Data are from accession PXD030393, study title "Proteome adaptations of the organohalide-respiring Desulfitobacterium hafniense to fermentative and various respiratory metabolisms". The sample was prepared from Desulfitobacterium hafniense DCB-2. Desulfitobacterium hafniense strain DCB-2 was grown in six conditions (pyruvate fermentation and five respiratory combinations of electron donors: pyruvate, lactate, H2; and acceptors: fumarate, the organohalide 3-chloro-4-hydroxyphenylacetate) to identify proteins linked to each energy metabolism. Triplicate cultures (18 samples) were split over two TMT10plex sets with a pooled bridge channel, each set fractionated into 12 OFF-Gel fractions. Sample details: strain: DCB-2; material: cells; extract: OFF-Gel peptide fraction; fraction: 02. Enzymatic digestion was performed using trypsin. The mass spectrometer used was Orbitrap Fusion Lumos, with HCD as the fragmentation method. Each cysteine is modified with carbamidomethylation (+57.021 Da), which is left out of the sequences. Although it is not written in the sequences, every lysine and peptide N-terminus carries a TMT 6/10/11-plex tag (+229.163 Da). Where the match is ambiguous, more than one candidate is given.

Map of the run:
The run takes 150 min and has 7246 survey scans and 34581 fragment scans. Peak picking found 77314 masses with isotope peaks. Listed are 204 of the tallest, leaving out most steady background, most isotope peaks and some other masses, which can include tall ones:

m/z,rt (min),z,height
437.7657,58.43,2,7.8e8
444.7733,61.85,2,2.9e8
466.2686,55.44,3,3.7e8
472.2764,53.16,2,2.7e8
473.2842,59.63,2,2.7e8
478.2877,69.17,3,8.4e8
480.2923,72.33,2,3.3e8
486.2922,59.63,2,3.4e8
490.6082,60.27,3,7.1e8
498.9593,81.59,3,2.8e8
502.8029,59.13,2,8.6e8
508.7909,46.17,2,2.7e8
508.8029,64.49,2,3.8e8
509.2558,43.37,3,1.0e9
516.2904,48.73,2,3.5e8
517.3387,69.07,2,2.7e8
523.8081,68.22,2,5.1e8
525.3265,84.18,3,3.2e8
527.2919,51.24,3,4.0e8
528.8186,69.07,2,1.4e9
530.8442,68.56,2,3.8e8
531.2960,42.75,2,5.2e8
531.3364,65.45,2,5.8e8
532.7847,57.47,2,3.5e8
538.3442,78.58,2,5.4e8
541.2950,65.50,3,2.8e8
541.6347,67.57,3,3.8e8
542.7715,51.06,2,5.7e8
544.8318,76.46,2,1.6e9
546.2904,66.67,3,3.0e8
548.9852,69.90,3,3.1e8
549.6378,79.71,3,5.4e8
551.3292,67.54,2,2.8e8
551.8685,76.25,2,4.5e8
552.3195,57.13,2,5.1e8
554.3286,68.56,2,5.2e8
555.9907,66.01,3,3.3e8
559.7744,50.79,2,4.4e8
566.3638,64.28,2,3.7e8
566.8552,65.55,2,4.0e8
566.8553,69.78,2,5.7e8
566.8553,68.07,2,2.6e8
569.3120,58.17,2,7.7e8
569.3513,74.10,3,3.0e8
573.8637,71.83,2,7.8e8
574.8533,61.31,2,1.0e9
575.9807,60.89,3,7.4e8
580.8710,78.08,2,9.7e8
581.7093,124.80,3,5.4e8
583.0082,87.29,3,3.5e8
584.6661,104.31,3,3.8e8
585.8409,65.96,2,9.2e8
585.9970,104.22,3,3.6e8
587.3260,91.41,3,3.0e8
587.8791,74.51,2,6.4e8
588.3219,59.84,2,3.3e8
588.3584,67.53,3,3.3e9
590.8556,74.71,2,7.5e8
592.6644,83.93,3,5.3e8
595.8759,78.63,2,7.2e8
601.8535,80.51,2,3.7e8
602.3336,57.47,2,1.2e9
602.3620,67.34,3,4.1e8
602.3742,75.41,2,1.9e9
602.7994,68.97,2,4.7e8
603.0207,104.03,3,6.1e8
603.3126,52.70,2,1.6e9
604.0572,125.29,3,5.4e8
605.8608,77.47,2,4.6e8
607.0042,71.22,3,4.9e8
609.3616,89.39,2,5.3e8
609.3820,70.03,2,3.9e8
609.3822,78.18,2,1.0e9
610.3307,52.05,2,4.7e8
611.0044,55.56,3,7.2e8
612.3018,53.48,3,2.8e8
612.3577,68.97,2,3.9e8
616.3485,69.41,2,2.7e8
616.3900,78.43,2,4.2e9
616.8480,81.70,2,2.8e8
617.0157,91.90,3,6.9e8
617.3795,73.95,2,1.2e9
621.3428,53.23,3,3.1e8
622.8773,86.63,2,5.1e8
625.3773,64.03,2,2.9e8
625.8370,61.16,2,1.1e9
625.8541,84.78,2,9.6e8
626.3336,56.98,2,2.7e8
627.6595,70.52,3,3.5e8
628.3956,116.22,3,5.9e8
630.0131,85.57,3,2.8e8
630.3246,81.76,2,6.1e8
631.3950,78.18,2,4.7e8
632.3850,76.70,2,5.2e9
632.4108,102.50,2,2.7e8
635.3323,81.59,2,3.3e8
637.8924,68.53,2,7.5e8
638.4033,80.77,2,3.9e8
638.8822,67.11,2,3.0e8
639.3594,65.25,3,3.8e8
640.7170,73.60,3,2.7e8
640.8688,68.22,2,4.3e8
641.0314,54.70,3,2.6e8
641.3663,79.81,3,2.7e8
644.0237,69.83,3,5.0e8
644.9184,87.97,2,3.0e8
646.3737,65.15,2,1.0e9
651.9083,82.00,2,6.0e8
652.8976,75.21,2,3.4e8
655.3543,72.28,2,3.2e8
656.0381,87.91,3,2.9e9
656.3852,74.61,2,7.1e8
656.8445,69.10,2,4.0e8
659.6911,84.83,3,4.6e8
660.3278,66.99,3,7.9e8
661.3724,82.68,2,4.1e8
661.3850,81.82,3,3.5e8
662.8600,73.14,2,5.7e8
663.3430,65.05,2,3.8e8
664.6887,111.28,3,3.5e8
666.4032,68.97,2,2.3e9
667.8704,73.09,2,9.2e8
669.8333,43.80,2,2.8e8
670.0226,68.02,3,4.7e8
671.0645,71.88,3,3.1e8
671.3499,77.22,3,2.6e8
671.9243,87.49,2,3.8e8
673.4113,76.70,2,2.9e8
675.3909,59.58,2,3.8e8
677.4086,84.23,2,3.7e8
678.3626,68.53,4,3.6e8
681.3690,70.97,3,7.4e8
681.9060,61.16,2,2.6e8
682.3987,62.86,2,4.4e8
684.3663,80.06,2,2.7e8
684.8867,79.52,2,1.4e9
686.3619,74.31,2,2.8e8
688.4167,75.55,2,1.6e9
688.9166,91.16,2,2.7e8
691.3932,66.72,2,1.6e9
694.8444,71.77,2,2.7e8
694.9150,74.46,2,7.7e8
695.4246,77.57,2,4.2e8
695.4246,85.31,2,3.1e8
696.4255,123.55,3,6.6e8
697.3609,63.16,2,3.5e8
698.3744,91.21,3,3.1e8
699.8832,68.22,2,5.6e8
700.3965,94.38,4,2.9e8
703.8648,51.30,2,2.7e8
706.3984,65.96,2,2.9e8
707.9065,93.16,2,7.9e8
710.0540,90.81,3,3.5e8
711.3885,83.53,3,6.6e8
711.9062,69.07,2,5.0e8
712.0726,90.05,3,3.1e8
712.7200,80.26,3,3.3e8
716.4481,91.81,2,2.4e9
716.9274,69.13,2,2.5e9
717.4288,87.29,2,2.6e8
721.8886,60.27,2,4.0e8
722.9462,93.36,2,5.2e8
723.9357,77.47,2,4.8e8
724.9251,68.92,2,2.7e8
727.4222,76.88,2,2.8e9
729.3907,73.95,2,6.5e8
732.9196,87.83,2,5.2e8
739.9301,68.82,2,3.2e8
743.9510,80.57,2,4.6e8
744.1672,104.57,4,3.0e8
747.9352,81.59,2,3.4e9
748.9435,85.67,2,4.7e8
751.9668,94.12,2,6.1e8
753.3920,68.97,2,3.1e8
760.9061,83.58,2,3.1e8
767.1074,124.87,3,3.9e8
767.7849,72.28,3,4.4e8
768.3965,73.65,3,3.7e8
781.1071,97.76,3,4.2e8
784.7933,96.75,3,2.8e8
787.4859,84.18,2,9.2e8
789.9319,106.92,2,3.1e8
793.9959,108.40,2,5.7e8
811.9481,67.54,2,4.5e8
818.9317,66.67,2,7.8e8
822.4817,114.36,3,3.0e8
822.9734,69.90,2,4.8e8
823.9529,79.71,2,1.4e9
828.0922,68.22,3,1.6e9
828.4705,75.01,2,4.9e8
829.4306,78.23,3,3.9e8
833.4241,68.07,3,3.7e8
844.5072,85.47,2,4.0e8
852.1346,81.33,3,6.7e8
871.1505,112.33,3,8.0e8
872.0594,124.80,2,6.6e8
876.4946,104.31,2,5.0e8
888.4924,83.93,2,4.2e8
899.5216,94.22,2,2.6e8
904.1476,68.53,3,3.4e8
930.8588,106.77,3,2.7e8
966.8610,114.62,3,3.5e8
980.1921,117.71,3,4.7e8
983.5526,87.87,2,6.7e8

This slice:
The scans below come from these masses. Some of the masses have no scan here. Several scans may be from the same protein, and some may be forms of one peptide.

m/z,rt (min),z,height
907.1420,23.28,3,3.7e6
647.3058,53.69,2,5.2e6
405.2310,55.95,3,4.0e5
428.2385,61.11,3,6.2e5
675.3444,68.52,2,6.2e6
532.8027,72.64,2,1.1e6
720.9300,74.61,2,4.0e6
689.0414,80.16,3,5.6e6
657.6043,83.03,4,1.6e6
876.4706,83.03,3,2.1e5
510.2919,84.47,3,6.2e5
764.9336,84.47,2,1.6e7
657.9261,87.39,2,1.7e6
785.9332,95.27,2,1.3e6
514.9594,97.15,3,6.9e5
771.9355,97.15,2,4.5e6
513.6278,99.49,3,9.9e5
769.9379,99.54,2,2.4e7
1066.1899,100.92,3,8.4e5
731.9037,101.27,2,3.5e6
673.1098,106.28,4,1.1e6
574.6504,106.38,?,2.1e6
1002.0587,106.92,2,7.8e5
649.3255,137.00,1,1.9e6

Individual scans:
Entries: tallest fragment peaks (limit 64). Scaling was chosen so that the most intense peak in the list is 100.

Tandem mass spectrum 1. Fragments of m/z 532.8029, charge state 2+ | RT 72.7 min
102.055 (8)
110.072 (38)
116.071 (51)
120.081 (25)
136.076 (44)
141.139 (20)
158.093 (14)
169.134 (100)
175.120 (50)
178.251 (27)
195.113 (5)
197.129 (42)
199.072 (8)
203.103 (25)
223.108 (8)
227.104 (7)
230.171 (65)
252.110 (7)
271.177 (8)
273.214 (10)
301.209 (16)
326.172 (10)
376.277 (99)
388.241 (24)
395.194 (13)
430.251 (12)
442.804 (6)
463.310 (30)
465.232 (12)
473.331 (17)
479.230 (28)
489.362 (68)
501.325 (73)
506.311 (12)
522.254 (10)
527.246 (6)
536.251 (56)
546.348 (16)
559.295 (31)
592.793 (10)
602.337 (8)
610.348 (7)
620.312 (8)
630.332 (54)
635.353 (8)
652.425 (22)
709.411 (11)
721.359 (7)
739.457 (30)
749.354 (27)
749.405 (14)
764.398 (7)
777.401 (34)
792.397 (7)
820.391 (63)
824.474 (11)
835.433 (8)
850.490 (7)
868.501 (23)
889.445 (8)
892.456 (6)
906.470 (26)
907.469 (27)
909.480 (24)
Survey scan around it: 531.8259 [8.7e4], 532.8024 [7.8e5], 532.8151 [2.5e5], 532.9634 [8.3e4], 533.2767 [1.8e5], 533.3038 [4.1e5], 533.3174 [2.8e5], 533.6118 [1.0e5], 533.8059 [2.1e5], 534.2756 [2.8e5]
Likeliest peptide: AEEAFLR
Probability correct: 0.99
From: Transcriptional regulator, XRE family (Dhaf_1621, B8FPE3)
Peak identities: 102.055 [immonium E]; 120.081 [immonium F]; 158.093 [y1-17]; 175.120 [y1]; 230.171 [intact tag]; 271.177 [y2-17]; 273.214 [a1]; 301.209 [b1]; 430.251 [b2]; 506.311 [y4]; 559.295 [b3]; 602.337 [a4]; 630.332 [b4]; 635.353 [y5]; 749.405 [a5]; 764.398 [y6]; 777.401 [b5]

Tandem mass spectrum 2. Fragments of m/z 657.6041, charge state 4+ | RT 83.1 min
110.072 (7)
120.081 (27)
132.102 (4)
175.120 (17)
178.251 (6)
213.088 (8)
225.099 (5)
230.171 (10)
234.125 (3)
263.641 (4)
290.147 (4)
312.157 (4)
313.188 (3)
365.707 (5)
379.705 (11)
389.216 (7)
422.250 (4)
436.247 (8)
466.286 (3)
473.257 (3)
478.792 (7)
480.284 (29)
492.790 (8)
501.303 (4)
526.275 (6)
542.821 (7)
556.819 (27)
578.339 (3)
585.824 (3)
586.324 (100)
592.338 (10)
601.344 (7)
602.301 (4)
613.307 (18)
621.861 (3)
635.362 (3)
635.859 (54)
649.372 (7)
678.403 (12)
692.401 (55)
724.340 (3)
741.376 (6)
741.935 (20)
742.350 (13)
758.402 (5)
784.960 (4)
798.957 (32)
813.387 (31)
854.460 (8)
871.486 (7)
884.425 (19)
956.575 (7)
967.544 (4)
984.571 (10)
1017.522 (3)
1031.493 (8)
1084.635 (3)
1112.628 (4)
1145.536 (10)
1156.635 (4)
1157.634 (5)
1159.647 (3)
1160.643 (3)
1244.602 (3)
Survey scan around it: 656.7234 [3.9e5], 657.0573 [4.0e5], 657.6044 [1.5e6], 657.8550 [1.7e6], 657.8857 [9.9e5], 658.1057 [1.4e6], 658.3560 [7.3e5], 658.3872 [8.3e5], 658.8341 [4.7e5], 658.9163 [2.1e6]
Likeliest peptide: ENEKPDVIVNFAAESHVDR
Probability correct: 0.99
From: dTDP-glucose 4,6-dehydratase (Dhaf_4468, B8FVR9)
Peak identities: 110.072 [immonium H]; 120.081 [immonium F]; 175.120 [y1]; 213.088 [int(PD)]; 225.099 [int(SH)]; 230.171 [intact tag]; 263.641 [y4^2+]; 290.147 [y2]; 312.157 [int(PDV)]; 389.216 [y3]; 473.257 [b2]; 480.284 [b4^2+]; 526.275 [y4]; 586.324 [b6^2+]; 602.301 [b3]; 613.307 [y5]; 635.859 [b7^2+]; 692.401 [b8^2+]; 724.340 [y6-18]; 741.935 [b9^2+]; 742.350 [y6]; 798.957 [b10^2+]; 813.387 [y7]; 884.425 [y8]; 1031.493 [y9]; 1145.536 [y10]; 1244.602 [y11]

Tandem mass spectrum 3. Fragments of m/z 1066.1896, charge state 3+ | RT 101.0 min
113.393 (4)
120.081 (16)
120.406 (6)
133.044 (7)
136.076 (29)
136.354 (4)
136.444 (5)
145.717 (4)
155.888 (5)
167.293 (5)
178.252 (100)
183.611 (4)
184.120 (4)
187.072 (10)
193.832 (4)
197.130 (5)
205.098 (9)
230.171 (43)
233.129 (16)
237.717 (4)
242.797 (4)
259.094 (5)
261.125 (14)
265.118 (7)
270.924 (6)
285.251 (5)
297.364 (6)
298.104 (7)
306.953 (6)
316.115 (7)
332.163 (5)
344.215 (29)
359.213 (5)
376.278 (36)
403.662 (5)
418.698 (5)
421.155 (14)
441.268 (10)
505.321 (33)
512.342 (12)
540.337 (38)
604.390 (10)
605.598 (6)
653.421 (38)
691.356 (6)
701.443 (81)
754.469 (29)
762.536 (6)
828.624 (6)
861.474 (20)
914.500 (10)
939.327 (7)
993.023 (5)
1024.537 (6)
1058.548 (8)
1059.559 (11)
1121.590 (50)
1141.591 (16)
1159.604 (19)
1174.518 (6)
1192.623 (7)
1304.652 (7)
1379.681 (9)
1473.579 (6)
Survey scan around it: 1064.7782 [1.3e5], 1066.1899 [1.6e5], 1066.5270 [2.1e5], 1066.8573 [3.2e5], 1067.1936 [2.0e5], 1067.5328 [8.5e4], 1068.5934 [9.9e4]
Likeliest peptide: NPVLTCSGTYGFGEEYAPYCPVEK
Probability correct: 0.99
From: Dihydroorotate dehydrogenase (pyrD, B8FT08)
Peak identities: 120.081 [immonium F]; 133.044 [immonium C(cam)]; 136.076 [immonium Y]; 187.072 [int(GE)]; 197.130 [int(PV)]; 205.098 [int(GF)]; 230.171 [intact tag]; 233.129 [int(PY-28)]; 259.094 [int(EE)]; 261.125 [int(PY)]; 265.118 [int(TY)]; 298.104 [int(GEE-18)]; 316.115 [int(GEE)]; 332.163 [int(YAP)]; 344.215 [b1]; 376.278 [y1]; 421.155 [int(PYC)]; 441.268 [b2]; 505.321 [y2]; 512.342 [a3]; 540.337 [b3]; 604.390 [y3]; 653.421 [b4]; 701.443 [y4]; 754.469 [b5]; 861.474 [y5]; 914.500 [b6]; 1024.537 [y6]; 1058.548 [b8]; 1059.559 [b8 M+1]; 1121.590 [y7]; 1141.591 [b9-18]; 1159.604 [b9]; 1192.623 [y8]; 1304.652 [b10-18]; 1379.681 [b11]

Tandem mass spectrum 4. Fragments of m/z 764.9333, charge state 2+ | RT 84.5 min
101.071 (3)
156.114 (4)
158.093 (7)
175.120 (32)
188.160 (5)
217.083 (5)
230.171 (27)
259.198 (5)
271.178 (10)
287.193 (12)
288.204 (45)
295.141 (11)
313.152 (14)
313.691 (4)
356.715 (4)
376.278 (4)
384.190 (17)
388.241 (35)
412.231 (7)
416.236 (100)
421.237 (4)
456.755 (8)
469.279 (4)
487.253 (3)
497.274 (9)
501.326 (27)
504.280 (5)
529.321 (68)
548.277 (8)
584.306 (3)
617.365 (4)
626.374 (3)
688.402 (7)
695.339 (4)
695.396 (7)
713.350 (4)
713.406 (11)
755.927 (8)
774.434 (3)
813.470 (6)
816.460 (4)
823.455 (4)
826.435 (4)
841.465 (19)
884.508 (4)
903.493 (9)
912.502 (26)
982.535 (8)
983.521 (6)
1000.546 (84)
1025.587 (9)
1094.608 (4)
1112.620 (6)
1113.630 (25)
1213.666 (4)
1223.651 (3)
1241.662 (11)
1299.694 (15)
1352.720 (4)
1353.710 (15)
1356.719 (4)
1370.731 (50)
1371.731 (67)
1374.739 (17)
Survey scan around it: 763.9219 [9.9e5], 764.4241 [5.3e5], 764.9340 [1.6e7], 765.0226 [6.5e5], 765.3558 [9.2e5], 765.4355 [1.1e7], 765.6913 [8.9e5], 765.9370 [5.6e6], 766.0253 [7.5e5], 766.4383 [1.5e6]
Likeliest peptide: GEIPSQALSEIR
Probability correct: 0.99
From: Adenylosuccinate lyase (Dhaf_4928, B8G0I6)
Peak identities: 101.071 [immonium Q]; 158.093 [y1-17]; 175.120 [y1]; 217.083 [int(SE)]; 230.171 [intact tag]; 259.198 [a1]; 271.178 [y2-17]; 287.193 [b1]; 288.204 [y2]; 295.141 [int(PSQ-18)]; 313.152 [int(PSQ)]; 384.190 [int(PSQA)]; 388.241 [a2]; 416.236 [b2]; 487.253 [y4-17]; 497.274 [int(PSQAL)]; 501.326 [a3]; 504.280 [y4]; 529.321 [b3]; 584.306 [int(PSQALS)]; 617.365 [y5]; 626.374 [b4]; 688.402 [y6]; 695.396 [b5-18]; 713.406 [b5]; 755.927 [precursor-18^2+]; 813.470 [a6]; 816.460 [y7]; 823.455 [b6-18]; 841.465 [b6]; 884.508 [a7]; 903.493 [y8]; 912.502 [b7]; 982.535 [y9-18]; 983.521 [y9-17]; 1000.546 [y9]; 1025.587 [b8]; 1094.608 [b9-18]; 1112.620 [b9]; 1113.630 [y10]; 1213.666 [a10]; 1223.651 [b10-18]; 1241.662 [b10]

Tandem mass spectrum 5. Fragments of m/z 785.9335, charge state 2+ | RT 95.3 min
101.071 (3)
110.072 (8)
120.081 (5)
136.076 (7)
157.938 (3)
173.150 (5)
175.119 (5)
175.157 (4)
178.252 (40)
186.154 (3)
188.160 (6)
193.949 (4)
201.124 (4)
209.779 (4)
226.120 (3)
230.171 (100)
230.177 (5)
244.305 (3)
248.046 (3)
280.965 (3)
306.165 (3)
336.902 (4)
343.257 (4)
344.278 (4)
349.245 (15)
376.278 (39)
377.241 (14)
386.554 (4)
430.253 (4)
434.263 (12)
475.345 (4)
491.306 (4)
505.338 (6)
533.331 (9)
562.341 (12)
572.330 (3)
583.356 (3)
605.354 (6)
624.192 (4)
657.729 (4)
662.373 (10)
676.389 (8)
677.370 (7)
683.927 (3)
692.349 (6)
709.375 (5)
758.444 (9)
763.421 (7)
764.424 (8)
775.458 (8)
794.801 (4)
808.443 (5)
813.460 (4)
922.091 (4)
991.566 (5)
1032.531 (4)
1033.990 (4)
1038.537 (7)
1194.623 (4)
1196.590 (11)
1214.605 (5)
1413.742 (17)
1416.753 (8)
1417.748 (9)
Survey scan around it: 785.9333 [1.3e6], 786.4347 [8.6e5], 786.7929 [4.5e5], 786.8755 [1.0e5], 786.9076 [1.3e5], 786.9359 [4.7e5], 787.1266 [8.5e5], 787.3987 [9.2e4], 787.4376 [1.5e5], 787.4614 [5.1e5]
Likeliest peptide: FGVETVW(diox)DK
Probability correct: 0.90
From: 3-isopropylmalate dehydratase large subunit (leuC, Q24XT4)
Peak identities: 120.081 [immonium F]; 230.171 [intact tag]; 349.245 [a1]; 376.278 [y1]; 377.241 [b1]; 434.263 [b2]; 491.306 [y2]; 505.338 [a3]; 533.331 [b3]; 662.373 [b4]; 692.349 [y3-17]; 709.375 [y3]; 763.421 [b5]; 808.443 [y4]; 1038.537 [y6]; 1194.623 [y8]

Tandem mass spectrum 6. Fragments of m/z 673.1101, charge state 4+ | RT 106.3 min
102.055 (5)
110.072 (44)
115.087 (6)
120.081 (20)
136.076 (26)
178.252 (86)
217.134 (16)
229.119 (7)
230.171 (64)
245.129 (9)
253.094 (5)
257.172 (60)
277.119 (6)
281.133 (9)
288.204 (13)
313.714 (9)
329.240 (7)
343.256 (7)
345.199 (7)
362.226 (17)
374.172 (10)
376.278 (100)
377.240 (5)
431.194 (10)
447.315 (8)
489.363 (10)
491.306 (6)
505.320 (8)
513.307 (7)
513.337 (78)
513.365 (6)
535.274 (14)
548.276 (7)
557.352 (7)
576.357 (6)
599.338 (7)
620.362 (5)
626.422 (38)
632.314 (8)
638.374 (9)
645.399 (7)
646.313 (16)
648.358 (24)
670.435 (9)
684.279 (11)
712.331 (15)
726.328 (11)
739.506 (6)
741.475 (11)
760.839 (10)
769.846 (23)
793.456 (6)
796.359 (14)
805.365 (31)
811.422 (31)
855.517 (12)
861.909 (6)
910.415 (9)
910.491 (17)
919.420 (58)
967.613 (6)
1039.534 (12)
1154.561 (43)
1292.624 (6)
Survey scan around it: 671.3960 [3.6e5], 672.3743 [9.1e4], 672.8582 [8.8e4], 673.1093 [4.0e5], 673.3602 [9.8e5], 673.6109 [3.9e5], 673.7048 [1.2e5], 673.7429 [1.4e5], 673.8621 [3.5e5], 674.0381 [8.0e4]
Likeliest peptide: DW(kyn)LYVEDHCSAIDLIIHK
Probability correct: 0.90
From: dTDP-glucose 4,6-dehydratase (Dhaf_4468, B8FVR9)
Peak identities: 102.055 [immonium E]; 110.072 [immonium H]; 136.076 [immonium Y]; 229.119 [int(VE)]; 230.171 [intact tag]; 253.094 [int(DH)]; 257.172 [y2^2+]; 313.714 [y3^2+]; 345.199 [b1]; 376.278 [y1]; 513.337 [y2]; 535.274 [b2]; 620.362 [a3]; 626.422 [y3]; 646.313 [b8^2+]; 648.358 [b3]; 726.328 [b9^2+]; 739.506 [y4]; 760.839 [b10-18^2+]; 769.846 [b10^2+]; 796.359 [b11-18^2+]; 805.365 [b11^2+]; 811.422 [b4]; 861.909 [b12^2+]; 910.415 [b13-18^2+]; 910.491 [b5]; 919.420 [b13^2+]; 967.613 [y6]; 1039.534 [b6]; 1154.561 [b7]

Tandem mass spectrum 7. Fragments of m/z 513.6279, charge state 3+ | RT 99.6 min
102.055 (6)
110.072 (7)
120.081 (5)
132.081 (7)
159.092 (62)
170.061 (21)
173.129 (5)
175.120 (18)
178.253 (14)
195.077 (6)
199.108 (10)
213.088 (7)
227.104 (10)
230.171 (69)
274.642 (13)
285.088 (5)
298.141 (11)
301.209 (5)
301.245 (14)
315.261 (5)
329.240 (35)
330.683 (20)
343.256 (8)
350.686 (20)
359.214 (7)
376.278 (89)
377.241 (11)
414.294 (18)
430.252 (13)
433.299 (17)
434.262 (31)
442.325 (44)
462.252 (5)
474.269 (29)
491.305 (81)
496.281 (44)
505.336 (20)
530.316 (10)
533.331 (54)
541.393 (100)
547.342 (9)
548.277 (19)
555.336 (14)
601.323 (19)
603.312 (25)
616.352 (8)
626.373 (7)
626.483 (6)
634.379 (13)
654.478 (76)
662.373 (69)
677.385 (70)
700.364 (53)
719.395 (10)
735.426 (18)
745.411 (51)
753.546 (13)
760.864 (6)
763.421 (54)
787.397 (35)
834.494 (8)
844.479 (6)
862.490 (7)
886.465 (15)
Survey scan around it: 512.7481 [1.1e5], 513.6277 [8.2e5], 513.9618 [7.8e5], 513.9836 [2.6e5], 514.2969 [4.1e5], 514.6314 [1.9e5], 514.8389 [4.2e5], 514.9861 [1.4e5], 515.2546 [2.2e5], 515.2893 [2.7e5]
Against scan 5, this peptide measures about 31.99 Da lighter. The peaks in common include that scan's b1, b2, b3, b4, b5, y1 and y2. Shifted by that mass: that scan's y3 to 677.385.
Likeliest peptide: FGVETVWDK
Probability correct: 0.99
From: 3-isopropylmalate dehydratase large subunit (leuC, Q24XT4)
Peak identities: 102.055 [immonium E]; 120.081 [immonium F]; 159.092 [immonium W]; 230.171 [intact tag]; 330.683 [y3-17^2+]; 376.278 [y1]; 377.241 [b1]; 430.252 [y5-18^2+]; 434.262 [b2]; 491.305 [y2]; 505.336 [a3]; 533.331 [b3]; 634.379 [a4]; 662.373 [b4]; 677.385 [y3]; 735.426 [a5]; 745.411 [b5-18]; 763.421 [b5]; 834.494 [a6]; 844.479 [b6-18]; 862.490 [b6]
Probably mixed in: VLVIVSPEAVER [z=3] - 175.120 [y1]; 442.325 [b2]; 474.269 [y4]; 541.393 [b3]; 603.312 [y5]; 654.478 [b4]; 700.364 [y6]; 753.546 [b5]; 787.397 [y7]; 886.465 [y8]

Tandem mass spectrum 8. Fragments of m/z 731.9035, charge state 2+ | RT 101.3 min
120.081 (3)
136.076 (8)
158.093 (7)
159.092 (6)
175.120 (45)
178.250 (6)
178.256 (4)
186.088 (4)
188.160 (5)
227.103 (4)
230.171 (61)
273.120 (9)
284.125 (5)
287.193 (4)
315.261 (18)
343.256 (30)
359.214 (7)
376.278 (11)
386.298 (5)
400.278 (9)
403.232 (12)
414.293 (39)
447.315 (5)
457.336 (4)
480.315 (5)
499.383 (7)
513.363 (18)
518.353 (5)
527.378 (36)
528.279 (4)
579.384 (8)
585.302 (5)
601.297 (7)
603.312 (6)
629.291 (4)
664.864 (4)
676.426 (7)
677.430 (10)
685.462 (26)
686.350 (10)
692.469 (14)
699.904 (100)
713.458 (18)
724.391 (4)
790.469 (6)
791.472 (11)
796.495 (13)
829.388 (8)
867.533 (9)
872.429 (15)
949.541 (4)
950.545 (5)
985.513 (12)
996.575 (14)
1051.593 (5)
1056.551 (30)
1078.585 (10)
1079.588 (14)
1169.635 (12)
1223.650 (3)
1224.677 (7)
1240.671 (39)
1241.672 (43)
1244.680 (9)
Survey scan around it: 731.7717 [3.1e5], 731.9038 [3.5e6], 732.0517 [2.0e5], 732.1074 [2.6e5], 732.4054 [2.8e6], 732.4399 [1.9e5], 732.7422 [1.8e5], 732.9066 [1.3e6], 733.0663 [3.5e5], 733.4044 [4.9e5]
Likeliest peptide: LALWM(ox)AEIDR
Probability correct: 0.99
From: Adenylosuccinate lyase (Dhaf_4928, B8G0I6)
Peak identities: 158.093 [y1-17]; 159.092 [immonium W]; 175.120 [y1]; 230.171 [intact tag]; 273.120 [y2-17]; 315.261 [a1]; 343.256 [b1]; 386.298 [a2]; 403.232 [y3]; 414.293 [b2]; 499.383 [a3]; 527.378 [b3]; 585.302 [y5-18]; 603.312 [y5]; 685.462 [a4]; 686.350 [y6-64]; 699.904 [precursor-64^2+]; 713.458 [b4]; 796.495 [b5-64]; 867.533 [b6-64]; 872.429 [y7-64]; 985.513 [y8-64]; 996.575 [b7-64]; 1056.551 [y9-64]

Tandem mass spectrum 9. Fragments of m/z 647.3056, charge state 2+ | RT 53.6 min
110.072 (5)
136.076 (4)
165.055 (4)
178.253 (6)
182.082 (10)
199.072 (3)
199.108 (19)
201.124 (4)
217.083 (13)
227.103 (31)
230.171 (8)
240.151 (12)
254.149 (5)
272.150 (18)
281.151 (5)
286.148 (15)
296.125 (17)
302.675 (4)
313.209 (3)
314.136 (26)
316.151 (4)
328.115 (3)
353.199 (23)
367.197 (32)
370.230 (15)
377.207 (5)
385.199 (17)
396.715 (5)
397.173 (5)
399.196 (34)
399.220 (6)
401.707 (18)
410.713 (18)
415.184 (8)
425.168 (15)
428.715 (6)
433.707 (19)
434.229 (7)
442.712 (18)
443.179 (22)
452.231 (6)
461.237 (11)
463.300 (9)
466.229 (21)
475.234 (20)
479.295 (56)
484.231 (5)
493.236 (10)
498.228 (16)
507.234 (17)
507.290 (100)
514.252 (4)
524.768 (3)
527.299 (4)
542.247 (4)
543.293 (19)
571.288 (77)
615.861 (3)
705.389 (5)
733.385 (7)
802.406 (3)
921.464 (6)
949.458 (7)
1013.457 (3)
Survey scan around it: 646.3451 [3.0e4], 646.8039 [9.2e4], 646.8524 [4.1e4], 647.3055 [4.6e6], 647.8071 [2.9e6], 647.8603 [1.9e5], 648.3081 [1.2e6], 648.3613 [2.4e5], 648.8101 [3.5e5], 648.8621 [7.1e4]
Likeliest peptide: M(ox)GHPESEVY
Probability correct: 0.99
From: 3-isopropylmalate dehydratase large subunit (leuC, Q24XT4)
Peak identities: 110.072 [immonium H]; 136.076 [immonium Y]; 182.082 [y1]; 230.171 [intact tag]; 281.151 [y2]; 296.125 [int(PES-18)]; 314.136 [int(PES)]; 316.151 [int(SEV)]; 370.230 [b2-64]; 377.207 [b1]; 399.196 [b5^2+]; 433.707 [b6-18^2+]; 434.229 [b2]; 442.712 [b6^2+]; 443.179 [int(PESE)]; 498.228 [b7-18^2+]; 507.234 [b7^2+]; 507.290 [b3-64]; 542.247 [int(PESEV)]; 543.293 [a3]; 571.288 [b3]; 733.385 [b5-64]; 949.458 [b7-64]; 1013.457 [b7]

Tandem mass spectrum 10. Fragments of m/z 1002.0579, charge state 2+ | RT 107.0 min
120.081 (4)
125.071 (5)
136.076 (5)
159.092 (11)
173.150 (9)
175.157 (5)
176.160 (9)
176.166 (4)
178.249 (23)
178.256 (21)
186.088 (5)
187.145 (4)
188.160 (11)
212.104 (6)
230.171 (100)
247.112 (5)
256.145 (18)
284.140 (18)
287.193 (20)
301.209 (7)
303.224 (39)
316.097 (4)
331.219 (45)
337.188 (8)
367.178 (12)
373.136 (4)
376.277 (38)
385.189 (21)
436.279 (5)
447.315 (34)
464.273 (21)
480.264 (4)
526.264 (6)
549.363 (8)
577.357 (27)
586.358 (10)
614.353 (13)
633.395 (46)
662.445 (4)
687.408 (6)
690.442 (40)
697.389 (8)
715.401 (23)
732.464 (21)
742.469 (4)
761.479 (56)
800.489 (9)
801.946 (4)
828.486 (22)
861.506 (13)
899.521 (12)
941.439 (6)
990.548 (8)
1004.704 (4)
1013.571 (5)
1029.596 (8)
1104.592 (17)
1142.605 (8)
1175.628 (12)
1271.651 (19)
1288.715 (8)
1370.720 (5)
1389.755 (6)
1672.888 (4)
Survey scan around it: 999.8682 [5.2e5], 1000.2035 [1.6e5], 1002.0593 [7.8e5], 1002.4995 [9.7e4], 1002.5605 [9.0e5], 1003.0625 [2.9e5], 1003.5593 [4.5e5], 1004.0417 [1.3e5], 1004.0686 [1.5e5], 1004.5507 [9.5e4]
Likeliest peptide: TPWTLANEEVWAK
Probability correct: 0.99
From: DUF1648 domain-containing protein (Dhaf_4509, B8FWL2)
Peak identities: 159.092 [immonium W]; 186.088 [int(AN)]; 230.171 [intact tag]; 256.145 [int(PW-28)]; 284.140 [int(PW)]; 303.224 [a1]; 331.219 [b1]; 367.178 [int(PWT-18)]; 373.136 [int(NEE)]; 376.277 [y1]; 385.189 [int(PWT)]; 447.315 [y2]; 586.358 [a3]; 614.353 [b3]; 633.395 [y3]; 687.408 [a4]; 697.389 [b4-18]; 715.401 [b4]; 732.464 [y4]; 800.489 [a5]; 828.486 [b5]; 861.506 [y5]; 899.521 [b6]; 990.548 [y6]; 1013.571 [b7]; 1104.592 [y7]; 1142.605 [b8]; 1175.628 [y8]; 1271.651 [b9]; 1288.715 [y9]; 1370.720 [b10]; 1389.755 [y10]; 1672.888 [y12]

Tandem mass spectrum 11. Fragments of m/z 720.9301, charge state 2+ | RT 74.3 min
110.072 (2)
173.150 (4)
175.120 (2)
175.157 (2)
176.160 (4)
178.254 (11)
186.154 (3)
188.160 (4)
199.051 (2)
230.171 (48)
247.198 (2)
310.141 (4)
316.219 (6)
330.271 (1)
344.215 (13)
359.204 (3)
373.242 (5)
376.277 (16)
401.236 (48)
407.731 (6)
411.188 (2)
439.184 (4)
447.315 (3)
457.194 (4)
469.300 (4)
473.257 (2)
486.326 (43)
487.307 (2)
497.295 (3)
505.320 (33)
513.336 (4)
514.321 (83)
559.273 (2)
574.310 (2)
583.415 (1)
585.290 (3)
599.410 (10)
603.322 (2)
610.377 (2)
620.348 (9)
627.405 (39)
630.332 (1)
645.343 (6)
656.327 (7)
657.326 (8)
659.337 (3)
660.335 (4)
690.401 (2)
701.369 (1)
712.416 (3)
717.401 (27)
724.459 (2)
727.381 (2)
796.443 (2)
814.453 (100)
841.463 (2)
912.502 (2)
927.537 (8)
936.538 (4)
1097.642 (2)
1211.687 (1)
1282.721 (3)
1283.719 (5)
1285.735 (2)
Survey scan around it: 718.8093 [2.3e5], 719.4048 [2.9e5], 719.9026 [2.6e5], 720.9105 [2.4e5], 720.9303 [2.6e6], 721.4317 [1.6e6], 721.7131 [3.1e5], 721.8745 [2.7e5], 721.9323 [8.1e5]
Likeliest peptide: NGIIPPDEK
Probability correct: 0.99
From: 3-isopropylmalate dehydratase large subunit (leuC, Q24XT4)
Peak identities: 230.171 [intact tag]; 310.141 [int(PPD)]; 316.219 [a1]; 344.215 [b1]; 359.204 [y4^2+]; 373.242 [a2]; 376.277 [y1]; 401.236 [b2]; 407.731 [y5^2+]; 439.184 [int(PPDE)]; 486.326 [a3]; 487.307 [y2-18]; 497.295 [b3-17]; 505.320 [y2]; 514.321 [b3]; 599.410 [a4]; 603.322 [y3-17]; 610.377 [b4-17]; 620.348 [y3]; 627.405 [b4]; 712.416 [precursor-17^2+]; 717.401 [y4]; 724.459 [b5]; 796.443 [y5-18]; 814.453 [y5]; 927.537 [y6]; 936.538 [b7]; 1097.642 [y8]

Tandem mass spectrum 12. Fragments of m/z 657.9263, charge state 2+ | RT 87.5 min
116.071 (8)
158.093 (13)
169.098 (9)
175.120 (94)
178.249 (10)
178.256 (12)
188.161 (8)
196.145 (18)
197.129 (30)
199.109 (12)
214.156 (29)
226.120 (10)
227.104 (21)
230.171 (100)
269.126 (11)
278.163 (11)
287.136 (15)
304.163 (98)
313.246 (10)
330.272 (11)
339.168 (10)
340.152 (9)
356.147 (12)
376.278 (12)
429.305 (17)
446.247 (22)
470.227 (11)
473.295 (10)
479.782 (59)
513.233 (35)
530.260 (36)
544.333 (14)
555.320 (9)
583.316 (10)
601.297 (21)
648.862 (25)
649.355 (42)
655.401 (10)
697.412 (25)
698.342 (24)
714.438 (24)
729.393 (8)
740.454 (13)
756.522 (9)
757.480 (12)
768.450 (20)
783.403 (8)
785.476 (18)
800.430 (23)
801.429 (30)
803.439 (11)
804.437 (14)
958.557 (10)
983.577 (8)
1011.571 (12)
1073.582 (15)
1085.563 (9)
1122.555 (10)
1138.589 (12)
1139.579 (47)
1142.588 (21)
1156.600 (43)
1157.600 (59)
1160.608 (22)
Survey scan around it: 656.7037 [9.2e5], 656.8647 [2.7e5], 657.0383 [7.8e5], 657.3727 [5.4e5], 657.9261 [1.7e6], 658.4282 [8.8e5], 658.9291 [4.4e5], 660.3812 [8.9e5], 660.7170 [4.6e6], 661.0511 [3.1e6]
Likeliest peptide: TDLPVIAK
Probability correct: 0.90
From: Dihydroorotate dehydrogenase (pyrD, B8FT08)
Peak identities: 230.171 [intact tag]; 376.278 [y1]; 429.305 [y2-18]; 446.247 [b2]; 756.522 [y5]

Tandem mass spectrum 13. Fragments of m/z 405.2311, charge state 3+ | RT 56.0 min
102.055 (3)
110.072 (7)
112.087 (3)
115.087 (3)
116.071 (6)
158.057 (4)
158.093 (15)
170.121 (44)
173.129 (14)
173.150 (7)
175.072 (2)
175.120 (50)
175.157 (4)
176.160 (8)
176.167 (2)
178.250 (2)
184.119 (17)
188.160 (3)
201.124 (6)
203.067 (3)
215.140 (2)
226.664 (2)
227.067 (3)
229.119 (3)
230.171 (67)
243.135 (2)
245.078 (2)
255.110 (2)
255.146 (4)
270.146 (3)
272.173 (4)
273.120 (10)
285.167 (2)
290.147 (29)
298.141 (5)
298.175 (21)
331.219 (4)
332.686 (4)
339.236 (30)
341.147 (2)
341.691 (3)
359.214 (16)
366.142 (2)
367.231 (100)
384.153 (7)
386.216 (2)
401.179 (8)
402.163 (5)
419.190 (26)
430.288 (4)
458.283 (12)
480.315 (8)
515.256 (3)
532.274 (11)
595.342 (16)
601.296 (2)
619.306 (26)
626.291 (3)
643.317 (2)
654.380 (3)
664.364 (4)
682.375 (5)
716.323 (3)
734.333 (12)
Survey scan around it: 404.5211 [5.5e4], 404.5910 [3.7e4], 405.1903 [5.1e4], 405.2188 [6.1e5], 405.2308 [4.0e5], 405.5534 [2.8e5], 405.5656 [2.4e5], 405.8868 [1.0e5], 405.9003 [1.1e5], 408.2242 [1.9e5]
Likeliest peptide: EVIQENPR
Probability correct: 0.99
From: Adenylosuccinate lyase (Dhaf_4928, B8G0I6)
Peak identities: 102.055 [immonium E]; 112.087 [immonium R-17]; 158.093 [y1-17]; 175.120 [y1]; 230.171 [intact tag]; 255.146 [y2-17]; 272.173 [y2]; 331.219 [a1]; 359.214 [b1]; 386.216 [y3]; 430.288 [a2]; 458.283 [b2]; 515.256 [y4]; 626.291 [y5-17]; 643.317 [y5]

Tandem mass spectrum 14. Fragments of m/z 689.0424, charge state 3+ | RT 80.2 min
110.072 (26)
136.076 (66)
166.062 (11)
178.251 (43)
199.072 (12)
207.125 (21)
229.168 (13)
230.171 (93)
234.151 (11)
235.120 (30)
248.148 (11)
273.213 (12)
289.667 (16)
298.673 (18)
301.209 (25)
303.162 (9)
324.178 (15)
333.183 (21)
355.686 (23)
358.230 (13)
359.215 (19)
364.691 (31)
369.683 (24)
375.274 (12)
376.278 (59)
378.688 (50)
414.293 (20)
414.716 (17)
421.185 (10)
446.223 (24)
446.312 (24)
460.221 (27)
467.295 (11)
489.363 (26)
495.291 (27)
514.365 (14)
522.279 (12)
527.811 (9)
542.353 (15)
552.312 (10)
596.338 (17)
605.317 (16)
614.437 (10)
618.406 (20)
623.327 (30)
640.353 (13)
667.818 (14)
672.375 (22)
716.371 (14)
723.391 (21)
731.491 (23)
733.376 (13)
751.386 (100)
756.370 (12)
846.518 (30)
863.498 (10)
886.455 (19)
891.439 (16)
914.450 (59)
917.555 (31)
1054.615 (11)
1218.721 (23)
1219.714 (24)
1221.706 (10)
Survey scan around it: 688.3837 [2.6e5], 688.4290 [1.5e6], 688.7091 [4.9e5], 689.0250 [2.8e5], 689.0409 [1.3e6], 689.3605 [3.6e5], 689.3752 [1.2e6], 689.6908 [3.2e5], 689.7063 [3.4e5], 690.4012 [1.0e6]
Likeliest peptide: EYTQYPHADLEIK
Probability correct: 0.99
From: tRNA 2-selenouridine synthase (Dhaf_3130, B8G092)
Peak identities: 110.072 [immonium H]; 136.076 [immonium Y]; 230.171 [intact tag]; 359.215 [b1]; 376.278 [y1]; 421.185 [int(PHAD)]; 489.363 [y2]; 522.279 [b2]; 527.811 [y7^2+]; 605.317 [b3-18]; 618.406 [y3]; 623.327 [b3]; 667.818 [b9^2+]; 723.391 [a4]; 731.491 [y4]; 733.376 [b4-18]; 751.386 [b4]; 846.518 [y5]; 886.455 [a5]; 914.450 [b5]; 917.555 [y6]; 1054.615 [y7]

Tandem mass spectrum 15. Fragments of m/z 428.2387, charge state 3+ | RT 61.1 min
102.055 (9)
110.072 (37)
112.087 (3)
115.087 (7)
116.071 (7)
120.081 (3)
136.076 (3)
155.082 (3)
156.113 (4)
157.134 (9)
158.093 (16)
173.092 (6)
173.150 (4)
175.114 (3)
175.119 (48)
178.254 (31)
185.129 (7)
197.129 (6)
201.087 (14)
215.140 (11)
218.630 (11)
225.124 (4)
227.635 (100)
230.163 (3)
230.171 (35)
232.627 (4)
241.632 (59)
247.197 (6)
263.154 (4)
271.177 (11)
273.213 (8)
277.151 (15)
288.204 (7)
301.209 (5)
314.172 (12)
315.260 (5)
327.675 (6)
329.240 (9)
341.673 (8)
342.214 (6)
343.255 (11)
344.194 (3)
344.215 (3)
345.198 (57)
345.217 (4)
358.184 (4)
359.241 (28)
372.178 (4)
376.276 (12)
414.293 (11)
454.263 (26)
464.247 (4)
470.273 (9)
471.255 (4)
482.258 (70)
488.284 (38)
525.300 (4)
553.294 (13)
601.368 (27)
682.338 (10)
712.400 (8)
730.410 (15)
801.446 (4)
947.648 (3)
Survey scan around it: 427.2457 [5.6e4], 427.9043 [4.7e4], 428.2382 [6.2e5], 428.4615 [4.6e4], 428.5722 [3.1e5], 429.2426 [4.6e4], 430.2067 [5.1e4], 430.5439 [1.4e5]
Likeliest peptide: none found

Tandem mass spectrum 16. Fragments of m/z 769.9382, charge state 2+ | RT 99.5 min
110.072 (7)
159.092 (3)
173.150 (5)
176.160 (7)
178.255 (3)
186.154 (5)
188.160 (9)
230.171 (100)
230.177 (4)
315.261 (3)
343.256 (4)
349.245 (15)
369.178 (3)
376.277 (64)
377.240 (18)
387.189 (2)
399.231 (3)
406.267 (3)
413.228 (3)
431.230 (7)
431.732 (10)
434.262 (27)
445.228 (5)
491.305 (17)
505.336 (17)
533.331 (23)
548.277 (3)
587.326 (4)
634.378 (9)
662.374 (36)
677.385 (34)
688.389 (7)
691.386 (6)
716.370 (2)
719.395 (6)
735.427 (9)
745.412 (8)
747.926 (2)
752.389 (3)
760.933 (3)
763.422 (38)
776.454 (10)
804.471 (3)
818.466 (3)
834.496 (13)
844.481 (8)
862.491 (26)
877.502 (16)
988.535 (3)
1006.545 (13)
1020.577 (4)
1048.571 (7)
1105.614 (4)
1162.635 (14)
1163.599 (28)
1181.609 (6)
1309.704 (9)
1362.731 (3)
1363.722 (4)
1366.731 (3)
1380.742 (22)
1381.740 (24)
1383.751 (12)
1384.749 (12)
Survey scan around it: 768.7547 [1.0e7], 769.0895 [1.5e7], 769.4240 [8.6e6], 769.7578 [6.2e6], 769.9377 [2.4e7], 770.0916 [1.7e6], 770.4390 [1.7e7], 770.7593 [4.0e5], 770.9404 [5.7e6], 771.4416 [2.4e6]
Same neutral mass as scan 7, at another charge and at about the same time. The peaks in common include scan 7's b2, b3, b4, b5, b6, y1, y2 and y3.
Likeliest peptide: FGVETVWDK
Probability correct: 0.99
From: 3-isopropylmalate dehydratase large subunit (leuC, Q24XT4)
Peak identities: 159.092 [immonium W]; 230.171 [intact tag]; 349.245 [a1]; 376.277 [y1]; 377.240 [b1]; 387.189 [int(GVET)]; 406.267 [a2]; 434.262 [b2]; 491.305 [y2]; 505.336 [a3]; 533.331 [b3]; 634.378 [a4]; 662.374 [b4]; 677.385 [y3]; 735.427 [a5]; 745.412 [b5-18]; 760.933 [precursor-18^2+]; 763.422 [b5]; 776.454 [y4]; 834.496 [a6]; 844.481 [b6-18]; 862.491 [b6]; 877.502 [y5]; 988.535 [y6-18]; 1006.545 [y6]; 1020.577 [a7]; 1048.571 [b7]; 1105.614 [y7]; 1162.635 [y8]; 1163.599 [b8]

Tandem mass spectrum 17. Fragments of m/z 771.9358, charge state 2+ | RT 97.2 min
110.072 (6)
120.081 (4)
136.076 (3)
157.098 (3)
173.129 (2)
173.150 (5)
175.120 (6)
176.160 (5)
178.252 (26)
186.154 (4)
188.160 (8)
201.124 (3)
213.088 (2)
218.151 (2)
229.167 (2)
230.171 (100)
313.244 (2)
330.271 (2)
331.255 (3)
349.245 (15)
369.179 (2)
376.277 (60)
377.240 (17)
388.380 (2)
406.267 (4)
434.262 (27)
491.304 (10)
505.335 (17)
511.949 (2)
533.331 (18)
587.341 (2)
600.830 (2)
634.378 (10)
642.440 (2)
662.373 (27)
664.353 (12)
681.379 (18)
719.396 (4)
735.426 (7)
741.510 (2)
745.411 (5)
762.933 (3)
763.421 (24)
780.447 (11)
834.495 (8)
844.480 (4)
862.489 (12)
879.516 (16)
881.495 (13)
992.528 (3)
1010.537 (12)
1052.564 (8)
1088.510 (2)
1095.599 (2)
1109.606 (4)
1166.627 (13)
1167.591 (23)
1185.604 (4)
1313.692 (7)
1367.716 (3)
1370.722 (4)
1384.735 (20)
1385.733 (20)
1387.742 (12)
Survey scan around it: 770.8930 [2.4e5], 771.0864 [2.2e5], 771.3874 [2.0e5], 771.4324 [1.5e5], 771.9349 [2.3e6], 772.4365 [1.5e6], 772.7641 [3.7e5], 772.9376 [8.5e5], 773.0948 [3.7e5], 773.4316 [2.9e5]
Against scan 7, the neutral mass is about 4.00 Da heavier. Recurring here: that scan's b1, b2, b3, b4, b5, b6, y1 and y2. Moved by the same mass: that scan's y3 to 681.379.
Likeliest peptide: FGVETVW(kyn)DK
Probability correct: 0.90
From: 3-isopropylmalate dehydratase large subunit (leuC, Q24XT4)
Peak identities: 120.081 [immonium F]; 157.098 [int(GV)]; 173.129 [int(TV-28)]; 201.124 [int(TV)]; 230.171 [intact tag]; 349.245 [a1]; 376.277 [y1]; 377.240 [b1]; 406.267 [a2]; 434.262 [b2]; 491.304 [y2]; 505.335 [a3]; 533.331 [b3]; 634.378 [a4]; 662.373 [b4]; 664.353 [y3-17]; 681.379 [y3]; 735.426 [a5]; 745.411 [b5-18]; 762.933 [precursor-18^2+]; 763.421 [b5]; 780.447 [y4]; 834.495 [a6]; 844.480 [b6-18]; 862.489 [b6]; 881.495 [y5]; 992.528 [y6-18]; 1010.537 [y6]; 1052.564 [b7]; 1109.606 [y7]; 1166.627 [y8]; 1167.591 [b8]

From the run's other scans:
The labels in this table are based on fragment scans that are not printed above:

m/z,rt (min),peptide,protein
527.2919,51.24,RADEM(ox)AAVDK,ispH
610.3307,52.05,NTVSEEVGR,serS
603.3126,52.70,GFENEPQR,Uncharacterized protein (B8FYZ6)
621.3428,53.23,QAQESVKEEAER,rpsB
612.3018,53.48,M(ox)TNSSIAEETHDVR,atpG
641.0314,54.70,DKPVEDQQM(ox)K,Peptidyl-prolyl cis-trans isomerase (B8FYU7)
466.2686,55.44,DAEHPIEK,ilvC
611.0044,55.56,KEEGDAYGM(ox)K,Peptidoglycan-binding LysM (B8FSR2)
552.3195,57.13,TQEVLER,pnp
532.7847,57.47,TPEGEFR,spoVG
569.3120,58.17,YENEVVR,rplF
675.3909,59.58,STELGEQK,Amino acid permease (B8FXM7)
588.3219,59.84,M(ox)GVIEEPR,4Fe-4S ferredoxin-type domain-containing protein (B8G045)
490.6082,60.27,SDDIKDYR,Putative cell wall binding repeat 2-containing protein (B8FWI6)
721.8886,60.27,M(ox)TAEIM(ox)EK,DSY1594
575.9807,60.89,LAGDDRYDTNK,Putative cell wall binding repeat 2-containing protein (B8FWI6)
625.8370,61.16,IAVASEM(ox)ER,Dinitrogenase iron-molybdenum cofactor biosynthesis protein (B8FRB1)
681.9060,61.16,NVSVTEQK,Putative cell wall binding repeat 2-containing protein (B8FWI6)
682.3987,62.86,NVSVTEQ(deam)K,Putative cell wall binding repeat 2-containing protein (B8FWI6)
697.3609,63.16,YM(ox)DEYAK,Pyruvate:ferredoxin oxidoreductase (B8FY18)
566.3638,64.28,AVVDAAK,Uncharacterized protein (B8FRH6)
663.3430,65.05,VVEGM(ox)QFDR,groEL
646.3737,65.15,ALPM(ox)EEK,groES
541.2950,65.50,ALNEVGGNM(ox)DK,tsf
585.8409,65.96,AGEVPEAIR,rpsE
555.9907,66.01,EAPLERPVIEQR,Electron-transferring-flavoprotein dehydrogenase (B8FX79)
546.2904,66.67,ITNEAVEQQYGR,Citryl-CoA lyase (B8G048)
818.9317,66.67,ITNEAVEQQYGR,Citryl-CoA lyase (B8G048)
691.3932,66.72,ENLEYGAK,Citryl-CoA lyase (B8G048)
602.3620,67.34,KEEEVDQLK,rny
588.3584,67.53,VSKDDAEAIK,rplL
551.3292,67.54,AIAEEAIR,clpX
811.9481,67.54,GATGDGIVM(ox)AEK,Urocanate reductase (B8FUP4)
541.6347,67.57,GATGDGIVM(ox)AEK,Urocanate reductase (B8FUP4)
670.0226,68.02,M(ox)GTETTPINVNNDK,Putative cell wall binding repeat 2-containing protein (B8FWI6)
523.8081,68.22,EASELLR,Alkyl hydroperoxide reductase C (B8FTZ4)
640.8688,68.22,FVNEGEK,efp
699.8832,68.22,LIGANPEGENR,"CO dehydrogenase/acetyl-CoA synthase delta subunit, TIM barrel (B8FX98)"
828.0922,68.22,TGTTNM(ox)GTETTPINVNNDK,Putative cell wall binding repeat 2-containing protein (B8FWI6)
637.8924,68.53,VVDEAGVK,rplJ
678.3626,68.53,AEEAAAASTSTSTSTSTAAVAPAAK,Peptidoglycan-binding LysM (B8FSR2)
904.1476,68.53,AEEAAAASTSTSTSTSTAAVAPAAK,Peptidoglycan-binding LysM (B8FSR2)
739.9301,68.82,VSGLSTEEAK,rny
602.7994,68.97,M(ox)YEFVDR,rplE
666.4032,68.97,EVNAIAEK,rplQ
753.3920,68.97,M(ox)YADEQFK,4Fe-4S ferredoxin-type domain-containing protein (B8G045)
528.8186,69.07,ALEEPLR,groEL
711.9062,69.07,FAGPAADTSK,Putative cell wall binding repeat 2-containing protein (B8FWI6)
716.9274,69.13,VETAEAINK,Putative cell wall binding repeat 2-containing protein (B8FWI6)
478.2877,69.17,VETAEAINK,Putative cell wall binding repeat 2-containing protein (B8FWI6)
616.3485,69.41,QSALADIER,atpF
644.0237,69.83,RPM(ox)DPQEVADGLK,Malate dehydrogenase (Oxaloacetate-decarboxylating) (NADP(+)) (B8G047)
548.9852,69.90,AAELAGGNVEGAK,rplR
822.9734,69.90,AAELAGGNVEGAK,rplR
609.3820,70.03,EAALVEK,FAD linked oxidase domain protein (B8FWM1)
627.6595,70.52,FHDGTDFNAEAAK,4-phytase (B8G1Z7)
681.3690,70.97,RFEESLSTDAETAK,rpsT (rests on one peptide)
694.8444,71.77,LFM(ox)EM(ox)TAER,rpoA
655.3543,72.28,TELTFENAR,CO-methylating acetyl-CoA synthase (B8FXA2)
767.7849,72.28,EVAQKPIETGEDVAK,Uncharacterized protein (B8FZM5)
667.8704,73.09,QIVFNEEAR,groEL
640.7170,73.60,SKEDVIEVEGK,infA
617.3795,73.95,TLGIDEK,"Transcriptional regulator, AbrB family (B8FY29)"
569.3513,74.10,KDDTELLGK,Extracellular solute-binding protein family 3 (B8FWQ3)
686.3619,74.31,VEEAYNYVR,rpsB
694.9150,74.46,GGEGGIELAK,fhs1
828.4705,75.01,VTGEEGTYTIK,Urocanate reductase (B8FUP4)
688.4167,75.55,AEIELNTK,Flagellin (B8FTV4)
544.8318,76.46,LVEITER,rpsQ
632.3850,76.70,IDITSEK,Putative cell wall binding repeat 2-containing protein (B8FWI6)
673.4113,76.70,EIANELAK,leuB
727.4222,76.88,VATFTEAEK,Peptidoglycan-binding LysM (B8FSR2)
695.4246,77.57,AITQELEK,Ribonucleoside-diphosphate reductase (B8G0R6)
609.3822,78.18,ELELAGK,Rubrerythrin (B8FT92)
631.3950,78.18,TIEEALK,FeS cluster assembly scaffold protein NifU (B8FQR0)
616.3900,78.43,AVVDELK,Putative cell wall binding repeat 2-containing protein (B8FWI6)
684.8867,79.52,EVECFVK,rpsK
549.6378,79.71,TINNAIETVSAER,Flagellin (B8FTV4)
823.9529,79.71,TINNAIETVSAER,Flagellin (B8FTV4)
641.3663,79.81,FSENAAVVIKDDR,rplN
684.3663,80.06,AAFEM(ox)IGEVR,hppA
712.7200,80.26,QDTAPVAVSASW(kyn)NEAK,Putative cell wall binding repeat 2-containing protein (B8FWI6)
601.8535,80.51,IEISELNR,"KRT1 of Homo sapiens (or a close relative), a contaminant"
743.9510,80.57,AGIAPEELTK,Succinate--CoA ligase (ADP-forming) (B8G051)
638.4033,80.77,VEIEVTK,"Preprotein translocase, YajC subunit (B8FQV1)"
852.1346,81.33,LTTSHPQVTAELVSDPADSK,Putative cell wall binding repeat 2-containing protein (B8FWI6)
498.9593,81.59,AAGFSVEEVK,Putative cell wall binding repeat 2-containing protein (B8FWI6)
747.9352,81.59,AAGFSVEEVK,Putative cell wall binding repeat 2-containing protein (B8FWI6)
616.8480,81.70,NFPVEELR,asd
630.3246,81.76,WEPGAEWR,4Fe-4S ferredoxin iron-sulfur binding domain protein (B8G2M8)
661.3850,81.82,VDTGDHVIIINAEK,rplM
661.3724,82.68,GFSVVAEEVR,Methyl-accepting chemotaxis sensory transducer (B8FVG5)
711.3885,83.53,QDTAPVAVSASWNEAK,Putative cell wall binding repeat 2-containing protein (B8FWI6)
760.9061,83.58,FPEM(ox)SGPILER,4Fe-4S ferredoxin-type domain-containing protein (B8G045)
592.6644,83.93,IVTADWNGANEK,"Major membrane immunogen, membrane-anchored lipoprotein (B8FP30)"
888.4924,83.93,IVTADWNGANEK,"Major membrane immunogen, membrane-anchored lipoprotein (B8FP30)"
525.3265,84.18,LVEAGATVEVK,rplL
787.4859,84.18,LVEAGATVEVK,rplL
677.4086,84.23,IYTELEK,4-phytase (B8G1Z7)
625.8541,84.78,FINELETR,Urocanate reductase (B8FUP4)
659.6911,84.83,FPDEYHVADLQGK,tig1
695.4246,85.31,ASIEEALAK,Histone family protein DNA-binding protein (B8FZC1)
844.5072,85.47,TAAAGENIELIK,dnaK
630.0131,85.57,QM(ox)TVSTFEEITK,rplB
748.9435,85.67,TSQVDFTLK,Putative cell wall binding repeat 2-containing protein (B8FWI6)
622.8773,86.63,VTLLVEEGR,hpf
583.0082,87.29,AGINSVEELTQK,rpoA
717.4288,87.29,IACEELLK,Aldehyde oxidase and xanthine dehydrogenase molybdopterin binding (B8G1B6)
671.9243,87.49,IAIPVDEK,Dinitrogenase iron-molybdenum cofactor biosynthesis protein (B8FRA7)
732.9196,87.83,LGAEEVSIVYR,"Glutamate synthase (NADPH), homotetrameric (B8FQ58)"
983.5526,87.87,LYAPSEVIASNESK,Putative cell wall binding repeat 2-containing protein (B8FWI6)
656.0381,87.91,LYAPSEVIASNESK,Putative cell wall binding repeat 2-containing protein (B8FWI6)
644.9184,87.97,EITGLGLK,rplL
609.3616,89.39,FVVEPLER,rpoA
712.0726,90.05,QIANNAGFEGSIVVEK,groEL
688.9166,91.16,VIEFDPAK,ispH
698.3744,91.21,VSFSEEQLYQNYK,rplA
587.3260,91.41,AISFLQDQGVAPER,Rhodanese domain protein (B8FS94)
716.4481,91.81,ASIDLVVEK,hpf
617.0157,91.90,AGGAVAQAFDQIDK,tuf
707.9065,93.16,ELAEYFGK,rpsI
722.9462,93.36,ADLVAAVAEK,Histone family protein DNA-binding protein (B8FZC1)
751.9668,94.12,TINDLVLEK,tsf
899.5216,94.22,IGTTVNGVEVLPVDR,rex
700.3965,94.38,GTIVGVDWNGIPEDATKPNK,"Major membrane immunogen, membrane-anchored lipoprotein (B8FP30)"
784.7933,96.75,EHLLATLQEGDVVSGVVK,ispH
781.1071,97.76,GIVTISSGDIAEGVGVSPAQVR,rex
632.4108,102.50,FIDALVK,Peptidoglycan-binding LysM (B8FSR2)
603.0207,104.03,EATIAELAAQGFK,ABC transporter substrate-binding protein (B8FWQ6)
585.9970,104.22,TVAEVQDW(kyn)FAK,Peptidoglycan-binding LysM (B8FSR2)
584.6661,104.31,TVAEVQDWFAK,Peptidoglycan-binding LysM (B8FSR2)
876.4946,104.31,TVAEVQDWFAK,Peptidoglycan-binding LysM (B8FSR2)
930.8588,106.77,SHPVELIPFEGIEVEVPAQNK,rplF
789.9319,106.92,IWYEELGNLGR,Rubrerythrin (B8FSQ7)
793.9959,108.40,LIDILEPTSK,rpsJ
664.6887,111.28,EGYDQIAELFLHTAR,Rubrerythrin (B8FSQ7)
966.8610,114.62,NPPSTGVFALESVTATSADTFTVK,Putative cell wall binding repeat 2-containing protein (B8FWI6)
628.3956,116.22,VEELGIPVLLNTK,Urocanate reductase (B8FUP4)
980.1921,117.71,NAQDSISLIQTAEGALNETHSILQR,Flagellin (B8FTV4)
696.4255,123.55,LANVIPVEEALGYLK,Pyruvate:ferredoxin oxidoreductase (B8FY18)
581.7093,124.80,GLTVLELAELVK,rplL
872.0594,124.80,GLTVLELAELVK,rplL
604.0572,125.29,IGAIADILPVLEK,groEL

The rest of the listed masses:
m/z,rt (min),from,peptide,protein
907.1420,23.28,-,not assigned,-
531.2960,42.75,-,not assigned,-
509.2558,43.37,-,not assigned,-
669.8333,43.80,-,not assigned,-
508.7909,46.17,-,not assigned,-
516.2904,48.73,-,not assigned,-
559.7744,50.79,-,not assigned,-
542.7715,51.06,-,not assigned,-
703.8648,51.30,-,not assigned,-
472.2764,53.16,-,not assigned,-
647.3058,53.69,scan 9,M(ox)GHPESEVY,leuC
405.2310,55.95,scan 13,EVIQENPR,Adenylosuccinate lyase (B8G0I6)
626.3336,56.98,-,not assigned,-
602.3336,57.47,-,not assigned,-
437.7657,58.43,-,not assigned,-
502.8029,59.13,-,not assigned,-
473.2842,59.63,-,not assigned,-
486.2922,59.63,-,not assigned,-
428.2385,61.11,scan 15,not assigned,-
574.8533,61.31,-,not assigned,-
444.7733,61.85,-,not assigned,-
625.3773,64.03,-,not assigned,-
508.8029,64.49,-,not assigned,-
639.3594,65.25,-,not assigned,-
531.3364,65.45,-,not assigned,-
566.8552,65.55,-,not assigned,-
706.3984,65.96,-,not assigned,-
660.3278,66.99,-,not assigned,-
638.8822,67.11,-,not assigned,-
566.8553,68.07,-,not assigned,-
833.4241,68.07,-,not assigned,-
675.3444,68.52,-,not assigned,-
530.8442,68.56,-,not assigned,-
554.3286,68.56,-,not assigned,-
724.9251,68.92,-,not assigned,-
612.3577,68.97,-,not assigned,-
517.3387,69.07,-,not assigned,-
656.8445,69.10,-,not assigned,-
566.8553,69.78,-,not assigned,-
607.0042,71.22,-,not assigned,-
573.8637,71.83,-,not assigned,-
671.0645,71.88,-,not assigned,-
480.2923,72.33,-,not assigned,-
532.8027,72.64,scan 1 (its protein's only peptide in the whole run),AEEAFLR,"Transcriptional regulator, XRE family (B8FPE3) (rests on one peptide)"
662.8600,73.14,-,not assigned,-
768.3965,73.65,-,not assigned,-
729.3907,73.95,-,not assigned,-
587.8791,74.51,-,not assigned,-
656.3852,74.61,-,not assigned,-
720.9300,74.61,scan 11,NGIIPPDEK,leuC
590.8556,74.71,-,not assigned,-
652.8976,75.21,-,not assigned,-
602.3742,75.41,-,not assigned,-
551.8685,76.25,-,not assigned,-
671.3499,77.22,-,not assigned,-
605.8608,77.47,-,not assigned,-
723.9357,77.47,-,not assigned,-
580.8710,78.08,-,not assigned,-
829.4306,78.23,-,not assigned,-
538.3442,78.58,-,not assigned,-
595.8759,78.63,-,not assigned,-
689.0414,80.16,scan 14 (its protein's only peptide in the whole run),EYTQYPHADLEIK,tRNA 2-selenouridine synthase (B8G092) (rests on one peptide)
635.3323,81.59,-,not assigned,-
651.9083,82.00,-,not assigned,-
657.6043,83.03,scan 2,ENEKPDVIVNFAAESHVDR,"dTDP-glucose 4,6-dehydratase (B8FVR9)"
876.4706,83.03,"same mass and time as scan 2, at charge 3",ENEKPDVIVNFAAESHVDR,"dTDP-glucose 4,6-dehydratase (B8FVR9)"
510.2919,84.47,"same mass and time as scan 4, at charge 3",GEIPSQALSEIR,Adenylosuccinate lyase (B8G0I6)
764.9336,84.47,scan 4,GEIPSQALSEIR,Adenylosuccinate lyase (B8G0I6)
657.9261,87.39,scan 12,TDLPVIAK,pyrD
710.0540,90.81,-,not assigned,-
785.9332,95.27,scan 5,FGVETVW(diox)DK,leuC
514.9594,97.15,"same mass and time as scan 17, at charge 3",FGVETVW(kyn)DK,leuC
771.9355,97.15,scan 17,FGVETVW(kyn)DK,leuC
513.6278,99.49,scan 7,FGVETVWDK,leuC
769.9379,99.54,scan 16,FGVETVWDK,leuC
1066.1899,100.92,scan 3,NPVLTCSGTYGFGEEYAPYCPVEK,pyrD
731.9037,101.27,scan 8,LALWM(ox)AEIDR,Adenylosuccinate lyase (B8G0I6)
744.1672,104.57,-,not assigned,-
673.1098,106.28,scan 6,DW(kyn)LYVEDHCSAIDLIIHK,"dTDP-glucose 4,6-dehydratase (B8FVR9)"
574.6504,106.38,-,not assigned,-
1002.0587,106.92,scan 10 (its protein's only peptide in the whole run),TPWTLANEEVWAK,DUF1648 domain-containing protein (B8FWL2) (rests on one peptide)
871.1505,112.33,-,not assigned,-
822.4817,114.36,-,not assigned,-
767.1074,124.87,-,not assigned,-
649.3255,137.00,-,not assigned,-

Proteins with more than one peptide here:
- Scans 2 and 6: 2 peptides of dTDP-glucose 4,6-dehydratase (Dhaf_4468, B8FVR9). These scans cover residues 71-89 and 218-235 of its 337 residues.
- Scans 3 and 12: 2 peptides of Dihydroorotate dehydrogenase (pyrD, B8FT08). These scans cover residues 27-50 and 170-177 of its 314 residues.
- Scans 4, 8 and 13: 3 peptides of Adenylosuccinate lyase (Dhaf_4928, B8G0I6). These scans cover residues 39-50, 155-164 and 392-399 of its 433 residues.
- Scans 5, 7, 9, 11, 16 and 17: 3 peptides of 3-isopropylmalate dehydratase large subunit (leuC, Q24XT4). These scans cover residues 49-57, 226-234 and 390-398 of its 421 residues.